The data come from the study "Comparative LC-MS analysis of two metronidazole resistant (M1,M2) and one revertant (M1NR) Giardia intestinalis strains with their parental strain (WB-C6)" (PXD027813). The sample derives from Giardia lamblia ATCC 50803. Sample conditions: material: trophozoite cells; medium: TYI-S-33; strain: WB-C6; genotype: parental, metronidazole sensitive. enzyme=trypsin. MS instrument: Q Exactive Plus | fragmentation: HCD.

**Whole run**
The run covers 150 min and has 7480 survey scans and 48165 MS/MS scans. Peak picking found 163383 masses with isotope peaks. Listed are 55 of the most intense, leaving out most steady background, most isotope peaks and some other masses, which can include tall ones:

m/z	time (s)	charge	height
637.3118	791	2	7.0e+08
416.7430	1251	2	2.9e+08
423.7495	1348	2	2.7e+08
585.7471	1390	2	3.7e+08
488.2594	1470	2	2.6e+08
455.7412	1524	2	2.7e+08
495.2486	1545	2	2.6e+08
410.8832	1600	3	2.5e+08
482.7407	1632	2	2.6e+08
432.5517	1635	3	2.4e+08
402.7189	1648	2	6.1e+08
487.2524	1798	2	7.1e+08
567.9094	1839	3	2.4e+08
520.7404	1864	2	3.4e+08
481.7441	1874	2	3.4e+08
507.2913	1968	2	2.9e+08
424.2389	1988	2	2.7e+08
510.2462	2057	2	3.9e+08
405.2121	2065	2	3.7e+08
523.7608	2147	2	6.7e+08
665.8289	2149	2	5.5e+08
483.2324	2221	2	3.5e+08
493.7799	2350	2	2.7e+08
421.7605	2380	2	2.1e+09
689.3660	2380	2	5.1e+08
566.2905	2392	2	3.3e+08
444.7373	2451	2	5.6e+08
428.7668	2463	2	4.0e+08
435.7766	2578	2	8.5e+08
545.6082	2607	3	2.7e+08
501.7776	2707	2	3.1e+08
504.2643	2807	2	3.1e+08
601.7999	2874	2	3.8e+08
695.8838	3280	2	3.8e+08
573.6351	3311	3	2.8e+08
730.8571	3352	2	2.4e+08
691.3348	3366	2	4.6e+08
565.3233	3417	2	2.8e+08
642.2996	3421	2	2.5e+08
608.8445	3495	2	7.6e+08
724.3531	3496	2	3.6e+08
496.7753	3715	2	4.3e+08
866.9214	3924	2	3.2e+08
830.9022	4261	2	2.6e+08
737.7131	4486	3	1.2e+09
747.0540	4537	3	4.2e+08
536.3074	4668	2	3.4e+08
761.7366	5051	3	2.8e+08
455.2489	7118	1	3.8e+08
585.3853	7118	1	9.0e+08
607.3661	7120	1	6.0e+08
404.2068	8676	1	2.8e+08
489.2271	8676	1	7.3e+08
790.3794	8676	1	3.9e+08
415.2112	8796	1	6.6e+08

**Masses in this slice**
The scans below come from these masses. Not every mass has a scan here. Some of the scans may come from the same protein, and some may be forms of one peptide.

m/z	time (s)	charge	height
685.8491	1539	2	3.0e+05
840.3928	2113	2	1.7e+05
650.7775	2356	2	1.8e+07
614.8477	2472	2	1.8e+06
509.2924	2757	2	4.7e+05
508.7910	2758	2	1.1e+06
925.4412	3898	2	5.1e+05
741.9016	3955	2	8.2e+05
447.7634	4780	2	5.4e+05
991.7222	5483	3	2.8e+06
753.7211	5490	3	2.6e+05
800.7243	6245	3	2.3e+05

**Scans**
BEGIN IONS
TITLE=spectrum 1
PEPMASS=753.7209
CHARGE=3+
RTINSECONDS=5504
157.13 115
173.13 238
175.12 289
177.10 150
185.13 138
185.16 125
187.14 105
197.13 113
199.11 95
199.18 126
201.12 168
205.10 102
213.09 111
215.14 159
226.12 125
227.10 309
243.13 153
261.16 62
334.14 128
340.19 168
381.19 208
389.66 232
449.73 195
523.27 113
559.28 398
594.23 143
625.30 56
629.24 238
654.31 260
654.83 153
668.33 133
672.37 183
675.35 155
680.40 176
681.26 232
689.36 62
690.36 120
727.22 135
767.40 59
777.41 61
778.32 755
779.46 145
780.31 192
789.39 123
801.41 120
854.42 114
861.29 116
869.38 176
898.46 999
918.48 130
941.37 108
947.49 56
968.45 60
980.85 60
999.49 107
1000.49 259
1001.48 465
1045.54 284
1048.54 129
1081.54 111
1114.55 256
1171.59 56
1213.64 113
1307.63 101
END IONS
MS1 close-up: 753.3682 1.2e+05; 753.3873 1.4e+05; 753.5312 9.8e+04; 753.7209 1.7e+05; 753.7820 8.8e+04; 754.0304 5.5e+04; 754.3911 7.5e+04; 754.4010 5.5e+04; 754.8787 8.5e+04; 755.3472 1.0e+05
Annotated peaks:
898.46: y8
1001.48: b9
559.28: y5
175.12: y1
1045.54: y9
1114.55: b10
449.73: y8(2+)
672.37: y6
340.19: internal PEI
675.35: b6
789.39: b7
801.41: y7
1213.64: b11
523.27: y9(2+)
Ranked matches:
#1 YGQVQVNPDIVFPEIPASER selected as M+1 - 0.99

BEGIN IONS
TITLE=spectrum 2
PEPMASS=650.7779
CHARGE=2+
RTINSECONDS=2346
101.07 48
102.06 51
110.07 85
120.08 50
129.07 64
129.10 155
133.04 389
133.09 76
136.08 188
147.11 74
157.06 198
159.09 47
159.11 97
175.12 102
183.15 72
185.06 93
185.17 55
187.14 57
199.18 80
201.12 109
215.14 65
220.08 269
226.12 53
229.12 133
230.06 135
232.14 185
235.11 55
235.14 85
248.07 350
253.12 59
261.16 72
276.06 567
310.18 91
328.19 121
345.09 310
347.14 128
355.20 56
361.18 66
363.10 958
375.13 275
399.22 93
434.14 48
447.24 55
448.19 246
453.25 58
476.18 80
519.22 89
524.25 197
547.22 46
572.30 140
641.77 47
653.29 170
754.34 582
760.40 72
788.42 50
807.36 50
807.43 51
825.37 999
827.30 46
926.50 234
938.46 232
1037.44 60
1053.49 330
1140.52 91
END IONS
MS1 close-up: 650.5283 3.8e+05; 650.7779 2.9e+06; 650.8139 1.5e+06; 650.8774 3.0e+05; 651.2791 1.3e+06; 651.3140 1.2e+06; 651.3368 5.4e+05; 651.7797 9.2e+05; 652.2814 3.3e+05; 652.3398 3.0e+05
Annotated peaks:
825.37: y7
363.10: b3
754.34: y6
133.04: a1
248.07: b2
1053.49: y9
345.09: b3-18
220.08: a2
448.19: a4
938.46: y8
524.25: y4
136.08: Imm-Y
232.14: y2
653.29: y5
230.06: b2-18
229.12: internal DI
201.12: internal DI-28
175.12: y1
1140.52: y10
519.22: a5
476.18: b4
361.18: y3
102.06: Imm-E
807.36: y7-18
641.77: p-18(2+)
547.22: b5
Ranked matches:
#1 C(cam)SDIATEYEGR - 0.99

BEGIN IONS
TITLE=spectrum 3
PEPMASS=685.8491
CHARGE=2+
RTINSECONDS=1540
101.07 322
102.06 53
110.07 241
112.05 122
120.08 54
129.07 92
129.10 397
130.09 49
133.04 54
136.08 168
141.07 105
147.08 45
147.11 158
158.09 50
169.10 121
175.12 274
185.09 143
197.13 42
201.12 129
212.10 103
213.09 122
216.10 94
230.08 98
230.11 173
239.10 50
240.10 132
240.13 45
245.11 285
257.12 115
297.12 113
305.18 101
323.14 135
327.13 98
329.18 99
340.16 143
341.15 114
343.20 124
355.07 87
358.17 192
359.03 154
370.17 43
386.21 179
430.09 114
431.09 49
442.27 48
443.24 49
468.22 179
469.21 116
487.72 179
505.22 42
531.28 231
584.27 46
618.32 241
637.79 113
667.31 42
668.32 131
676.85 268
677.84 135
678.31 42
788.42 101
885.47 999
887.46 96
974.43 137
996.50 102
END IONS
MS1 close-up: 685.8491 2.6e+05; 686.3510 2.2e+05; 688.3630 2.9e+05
Annotated peaks:
885.47: y9
129.10: y1-18
101.07: a1
676.85: p-18(2+)
618.32: y6
531.28: y5
358.17: b3
468.22: b4-18
230.11: b2
147.11: y1
340.16: b3-18
185.09: internal SP
201.12: y2-17
213.09: b2-17
469.21: b4-17
257.12: internal QQ
341.15: b3-17
212.10: b2-18
996.50: y10-17
305.18: y3
788.42: y8
102.06: Imm-E
130.09: y1-17
443.24: y9(2+)
Ranked matches:
#1 QTQQPGISPESAK - 0.99

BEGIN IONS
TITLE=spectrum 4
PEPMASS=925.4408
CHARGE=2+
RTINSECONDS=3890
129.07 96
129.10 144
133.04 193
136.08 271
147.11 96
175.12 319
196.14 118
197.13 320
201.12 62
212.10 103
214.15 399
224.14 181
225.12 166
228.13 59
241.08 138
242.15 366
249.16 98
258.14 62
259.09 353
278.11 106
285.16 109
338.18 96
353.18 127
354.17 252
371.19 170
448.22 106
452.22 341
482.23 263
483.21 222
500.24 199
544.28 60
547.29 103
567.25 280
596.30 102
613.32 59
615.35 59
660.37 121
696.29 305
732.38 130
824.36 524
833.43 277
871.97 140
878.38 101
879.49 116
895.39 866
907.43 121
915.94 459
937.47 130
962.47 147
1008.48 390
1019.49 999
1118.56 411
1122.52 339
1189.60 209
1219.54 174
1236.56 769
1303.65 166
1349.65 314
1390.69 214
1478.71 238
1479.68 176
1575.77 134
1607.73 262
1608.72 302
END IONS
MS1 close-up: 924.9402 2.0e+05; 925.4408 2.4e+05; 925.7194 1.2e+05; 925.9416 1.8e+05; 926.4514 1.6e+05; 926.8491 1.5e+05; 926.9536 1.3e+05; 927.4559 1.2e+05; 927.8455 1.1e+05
Annotated peaks:
895.39: y7
1236.56: y10
824.36: y6
915.94: p-18(2+)
214.15: a2
1008.48: y8
242.15: b2
259.09: internal EE
452.22: y3
1122.52: y9
175.12: y1
1349.65: y11
696.29: y5
1608.72: y13 M+1
567.25: y4
136.08: Imm-Y
482.23: b4-18
1607.73: y13
354.17: b3-17
483.21: b4-17
500.24: b4
224.14: b2-18
1219.54: y10-17
371.19: b3
225.12: b2-17
241.08: internal EE-18
937.47: b8-17
353.18: b3-18
278.11: internal NY
596.30: b5-17
338.18: y2
613.32: b5
228.13: internal IN
Ranked matches:
#1 QLEEINNLAQEDNYR selected as M+1 - 0.99

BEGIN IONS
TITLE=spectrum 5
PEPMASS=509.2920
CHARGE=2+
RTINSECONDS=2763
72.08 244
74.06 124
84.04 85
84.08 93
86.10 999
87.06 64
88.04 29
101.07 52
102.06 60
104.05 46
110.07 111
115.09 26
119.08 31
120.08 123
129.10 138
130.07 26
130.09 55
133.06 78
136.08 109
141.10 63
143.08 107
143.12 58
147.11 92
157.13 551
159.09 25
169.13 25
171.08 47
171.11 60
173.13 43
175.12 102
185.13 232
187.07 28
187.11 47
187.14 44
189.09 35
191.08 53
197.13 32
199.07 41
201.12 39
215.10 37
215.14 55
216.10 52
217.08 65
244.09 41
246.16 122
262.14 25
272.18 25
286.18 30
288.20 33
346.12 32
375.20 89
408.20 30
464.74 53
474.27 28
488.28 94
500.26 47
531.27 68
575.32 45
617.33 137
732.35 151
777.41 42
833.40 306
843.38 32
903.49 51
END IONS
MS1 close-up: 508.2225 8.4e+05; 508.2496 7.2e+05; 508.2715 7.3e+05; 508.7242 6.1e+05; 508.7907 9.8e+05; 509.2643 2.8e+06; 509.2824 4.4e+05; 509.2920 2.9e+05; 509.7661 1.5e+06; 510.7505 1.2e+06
Annotated peaks:
86.10: Imm-L/I
74.06: Imm-T
175.12: y1
84.04: Imm-E-18
102.06: Imm-E
171.11: b2
143.12: a2
216.10: internal GGT
903.49: y9
575.32: y5
288.20: y2
474.27: y4
Ranked matches:
#1 IGGTITGELR selected as M+1 - 0.80

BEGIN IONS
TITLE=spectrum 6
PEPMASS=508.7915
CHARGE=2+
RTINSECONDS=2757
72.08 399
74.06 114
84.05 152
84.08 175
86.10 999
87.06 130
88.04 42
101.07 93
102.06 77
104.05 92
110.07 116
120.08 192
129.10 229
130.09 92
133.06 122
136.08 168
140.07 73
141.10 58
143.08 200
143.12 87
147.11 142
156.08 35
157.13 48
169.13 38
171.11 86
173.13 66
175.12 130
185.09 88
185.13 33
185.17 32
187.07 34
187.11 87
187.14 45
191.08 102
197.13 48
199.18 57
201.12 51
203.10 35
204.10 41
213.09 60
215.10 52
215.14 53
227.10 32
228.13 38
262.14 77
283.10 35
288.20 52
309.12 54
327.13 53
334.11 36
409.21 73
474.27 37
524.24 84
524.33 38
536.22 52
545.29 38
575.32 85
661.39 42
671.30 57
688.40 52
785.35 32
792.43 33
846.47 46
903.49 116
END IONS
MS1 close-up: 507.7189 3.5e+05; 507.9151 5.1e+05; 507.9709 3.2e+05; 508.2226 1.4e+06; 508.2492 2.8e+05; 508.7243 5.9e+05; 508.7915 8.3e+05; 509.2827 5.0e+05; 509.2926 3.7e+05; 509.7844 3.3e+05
Annotated peaks:
86.10: Imm-L/I
84.05: Imm-E-18
175.12: y1
903.49: y9
74.06: Imm-T
143.12: a2
171.11: b2
575.32: y5
102.06: Imm-E
288.20: y2
688.40: y6
846.47: y8
228.13: b3
474.27: y4
Ranked matches:
#1 IGGTITGELR - 0.99
Another precursor seems to contribute: ETNFDFDK (2+), giving y1 147.11, y2 262.14, y3 409.21, y4 524.24, y5 671.30, y6 785.35

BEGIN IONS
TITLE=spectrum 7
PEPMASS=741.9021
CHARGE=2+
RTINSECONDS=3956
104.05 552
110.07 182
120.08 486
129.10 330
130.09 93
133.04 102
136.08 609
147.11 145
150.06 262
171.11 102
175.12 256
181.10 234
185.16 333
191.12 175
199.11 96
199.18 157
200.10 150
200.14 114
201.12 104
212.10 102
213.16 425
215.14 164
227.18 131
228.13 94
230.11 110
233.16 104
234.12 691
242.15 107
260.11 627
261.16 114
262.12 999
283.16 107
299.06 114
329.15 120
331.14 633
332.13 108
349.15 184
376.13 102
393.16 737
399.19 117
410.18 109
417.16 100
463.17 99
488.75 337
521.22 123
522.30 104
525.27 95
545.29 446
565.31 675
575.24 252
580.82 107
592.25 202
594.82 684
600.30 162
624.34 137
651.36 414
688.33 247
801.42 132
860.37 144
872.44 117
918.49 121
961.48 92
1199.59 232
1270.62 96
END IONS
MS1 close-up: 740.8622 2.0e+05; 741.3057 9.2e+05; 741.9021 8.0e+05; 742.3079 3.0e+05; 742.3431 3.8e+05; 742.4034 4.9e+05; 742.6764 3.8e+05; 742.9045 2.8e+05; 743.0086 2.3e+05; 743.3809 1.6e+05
Annotated peaks: no ion series assigned
Ranked matches: none found

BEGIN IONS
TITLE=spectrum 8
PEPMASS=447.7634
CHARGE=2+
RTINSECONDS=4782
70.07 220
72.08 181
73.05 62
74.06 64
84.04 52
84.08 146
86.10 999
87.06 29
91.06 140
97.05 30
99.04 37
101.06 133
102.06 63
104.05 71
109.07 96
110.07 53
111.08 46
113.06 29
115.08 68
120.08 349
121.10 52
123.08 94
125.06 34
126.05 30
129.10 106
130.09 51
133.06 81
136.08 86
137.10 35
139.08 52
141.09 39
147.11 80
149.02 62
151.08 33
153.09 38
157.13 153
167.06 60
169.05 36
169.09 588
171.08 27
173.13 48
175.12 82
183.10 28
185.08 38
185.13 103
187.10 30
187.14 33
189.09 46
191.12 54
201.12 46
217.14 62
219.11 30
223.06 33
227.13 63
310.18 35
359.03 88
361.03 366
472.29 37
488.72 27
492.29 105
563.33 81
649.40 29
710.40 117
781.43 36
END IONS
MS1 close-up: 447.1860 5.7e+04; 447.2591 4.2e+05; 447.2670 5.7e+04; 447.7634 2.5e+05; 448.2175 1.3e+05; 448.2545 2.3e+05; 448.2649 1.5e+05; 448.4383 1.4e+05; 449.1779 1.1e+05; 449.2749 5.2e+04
Annotated peaks:
86.10: Imm-L/I
120.08: Imm-F
157.13: a2
710.40: y6
492.29: y4
185.13: b2
175.12: y1
563.33: y5
781.43: y7
Ranked matches:
#1 LAFAGFLR - 0.99

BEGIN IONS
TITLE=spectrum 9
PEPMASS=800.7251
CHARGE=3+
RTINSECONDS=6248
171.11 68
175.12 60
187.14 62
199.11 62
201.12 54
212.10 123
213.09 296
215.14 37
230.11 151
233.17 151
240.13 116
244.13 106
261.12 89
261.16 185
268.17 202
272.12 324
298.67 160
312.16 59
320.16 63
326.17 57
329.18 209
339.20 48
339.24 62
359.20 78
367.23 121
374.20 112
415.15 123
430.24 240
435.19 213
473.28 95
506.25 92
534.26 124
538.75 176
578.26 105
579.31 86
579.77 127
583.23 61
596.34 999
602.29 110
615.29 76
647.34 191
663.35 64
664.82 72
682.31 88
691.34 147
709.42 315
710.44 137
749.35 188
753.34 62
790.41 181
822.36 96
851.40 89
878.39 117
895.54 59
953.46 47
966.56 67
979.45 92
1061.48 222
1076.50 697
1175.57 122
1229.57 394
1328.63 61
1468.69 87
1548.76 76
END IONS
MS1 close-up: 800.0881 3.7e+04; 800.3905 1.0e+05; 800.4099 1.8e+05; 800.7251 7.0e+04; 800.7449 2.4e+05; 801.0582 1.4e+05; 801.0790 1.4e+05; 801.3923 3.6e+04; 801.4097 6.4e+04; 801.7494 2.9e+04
Annotated peaks:
1076.50: y10
272.12: b3
430.24: y4
435.19: b4
749.35: y7
538.75: y10(2+)
691.34: internal PGYPYI
579.77: y11-17(2+)
534.26: b5
1175.57: y11
878.39: y8
374.20: internal PYI
602.29: y6
244.13: a3
578.26: internal PGYPY
473.28: internal PYIV
979.45: y9
851.40: b8
359.20: y3
1548.76: y14
320.16: internal GVY
175.12: y1
Ranked matches:
#1 DGVYVPGYPYIVPTEFGDAPSR selected as M+1 - 0.99

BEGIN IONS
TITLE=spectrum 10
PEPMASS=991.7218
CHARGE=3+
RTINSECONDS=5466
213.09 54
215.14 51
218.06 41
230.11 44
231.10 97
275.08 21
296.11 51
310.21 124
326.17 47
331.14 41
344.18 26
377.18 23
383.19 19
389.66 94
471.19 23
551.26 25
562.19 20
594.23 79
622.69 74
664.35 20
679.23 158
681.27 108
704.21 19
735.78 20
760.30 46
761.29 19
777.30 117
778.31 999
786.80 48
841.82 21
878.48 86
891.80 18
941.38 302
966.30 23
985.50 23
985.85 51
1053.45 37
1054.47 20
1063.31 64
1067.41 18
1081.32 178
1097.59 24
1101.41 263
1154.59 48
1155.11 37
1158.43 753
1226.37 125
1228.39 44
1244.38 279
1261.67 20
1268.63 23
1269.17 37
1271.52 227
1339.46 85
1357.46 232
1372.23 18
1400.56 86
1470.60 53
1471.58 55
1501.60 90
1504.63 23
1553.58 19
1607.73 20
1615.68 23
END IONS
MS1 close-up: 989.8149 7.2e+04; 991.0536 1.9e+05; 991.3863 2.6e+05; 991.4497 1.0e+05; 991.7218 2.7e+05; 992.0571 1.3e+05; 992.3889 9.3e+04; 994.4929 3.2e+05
Annotated peaks:
778.31: y7
1158.43: y10
941.38: y8
1244.38: b10
1101.41: y9
1357.46: b11
1271.52: y11
1081.32: b9
1226.37: b10-18
681.27: y6
231.10: internal TE
389.66: y7(2+)
1501.60: y13
1400.56: y12
1339.46: b11-18
594.23: y5
1063.31: b9-18
213.09: internal TE-18
215.14: internal LT
326.17: internal LTE-18
760.30: y7-18
218.06: internal GC(cam)
331.14: internal LGC(cam)
344.18: internal LTE
377.18: y3
471.19: y8(2+)
966.30: b8
275.08: internal C(cam)N
562.19: b5
761.29: y7-17
1553.58: b13-18
704.21: b6-18
Ranked matches:
#1 EGTC(cam)NC(cam)EDDYLLTELGC(cam)YPSGC(cam)SDR selected as M+2 - 0.98

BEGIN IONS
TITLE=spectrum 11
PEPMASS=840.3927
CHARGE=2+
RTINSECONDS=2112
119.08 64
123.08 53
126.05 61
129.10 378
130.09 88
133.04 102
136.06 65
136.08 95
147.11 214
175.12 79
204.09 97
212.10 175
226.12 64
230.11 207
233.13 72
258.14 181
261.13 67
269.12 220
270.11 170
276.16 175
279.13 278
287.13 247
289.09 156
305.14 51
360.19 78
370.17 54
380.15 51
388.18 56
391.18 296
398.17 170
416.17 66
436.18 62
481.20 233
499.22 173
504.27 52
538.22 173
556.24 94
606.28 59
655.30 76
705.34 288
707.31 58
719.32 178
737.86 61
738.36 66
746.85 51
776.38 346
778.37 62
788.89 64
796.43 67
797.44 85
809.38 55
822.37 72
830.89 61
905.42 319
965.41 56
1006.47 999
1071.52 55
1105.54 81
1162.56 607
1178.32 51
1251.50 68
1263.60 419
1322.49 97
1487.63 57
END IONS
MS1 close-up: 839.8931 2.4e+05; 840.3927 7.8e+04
Annotated peaks:
1006.47: y9
1162.56: y11
1263.60: y12
129.10: y1-18
776.38: y7
905.42: y8
391.18: y3
705.34: y6
287.13: internal GTQ
269.12: internal GTQ-18
147.11: y1
230.11: internal TQ
258.14: y2-18
276.16: y2
212.10: internal TQ-18
499.22: b5-18
398.17: b4-18
270.11: b3-18
556.24: b6-18
130.09: y1-17
1105.54: y10
655.30: b7-18
738.36: y14-17(2+)
416.17: b4
830.89: p-18(2+)
737.86: y14-18(2+)
388.18: a4
504.27: y4
746.85: y14(2+)
Ranked matches:
#1 EGTQTGVTEASNIDEK selected as M+1 - 0.99

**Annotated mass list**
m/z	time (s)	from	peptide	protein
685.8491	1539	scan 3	QTQQPGISPESAK	Uncharacterized protein (A0A644F9P3)
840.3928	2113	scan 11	EGTQTGVTEASNIDEK selected as M+1	Uncharacterized protein (A0A644F9P3)
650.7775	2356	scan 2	C(cam)SDIATEYEGR	Tenascin-like protein (A8BZA2)
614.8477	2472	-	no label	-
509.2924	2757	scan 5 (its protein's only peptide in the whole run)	IGGTITGELR selected as M+1 (uncertain)	Uncharacterized protein (A8BN04), if the peptide is right (rests on one peptide)
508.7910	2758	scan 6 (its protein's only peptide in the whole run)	IGGTITGELR	Uncharacterized protein (A8BN04) (rests on one peptide)
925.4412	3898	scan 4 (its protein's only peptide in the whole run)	QLEEINNLAQEDNYR selected as M+1	Uncharacterized protein (A8BN04) (rests on one peptide)
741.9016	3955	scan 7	no label	-
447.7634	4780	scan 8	LAFAGFLR	Uncharacterized protein (A0A644F9P3)
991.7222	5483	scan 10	EGTC(cam)NC(cam)EDDYLLTELGC(cam)YPSGC(cam)SDR selected as M+2	Tenascin-like protein (A8BZA2)
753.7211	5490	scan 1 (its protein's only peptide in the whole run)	YGQVQVNPDIVFPEIPASER selected as M+1	Uncharacterized protein (A8BN04) (rests on one peptide)
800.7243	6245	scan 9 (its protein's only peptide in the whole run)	DGVYVPGYPYIVPTEFGDAPSR selected as M+1	Uncharacterized protein (A8BN04) (rests on one peptide)

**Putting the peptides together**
- Scans 1, 4, 6 and 9: 4 peptides of Uncharacterized protein (GL50803_0096570, A8BN04). These scans cover residues 111-120, 647-668, 731-745 and 961-980 of its 1627 residues. Scan 5 may belong here too.
- Scans 2 and 10: 2 peptides of Tenascin-like protein (GL50803_0095162, A8BZA2). These scans cover residues 46-70 and 146-156 of its 572 residues.
- Scans 3, 8 and 11: 3 peptides of Uncharacterized protein (GL50803_0031978, A0A644F9P3). These scans cover residues 148-160, 571-586 and 1082-1089 of its 1806 residues.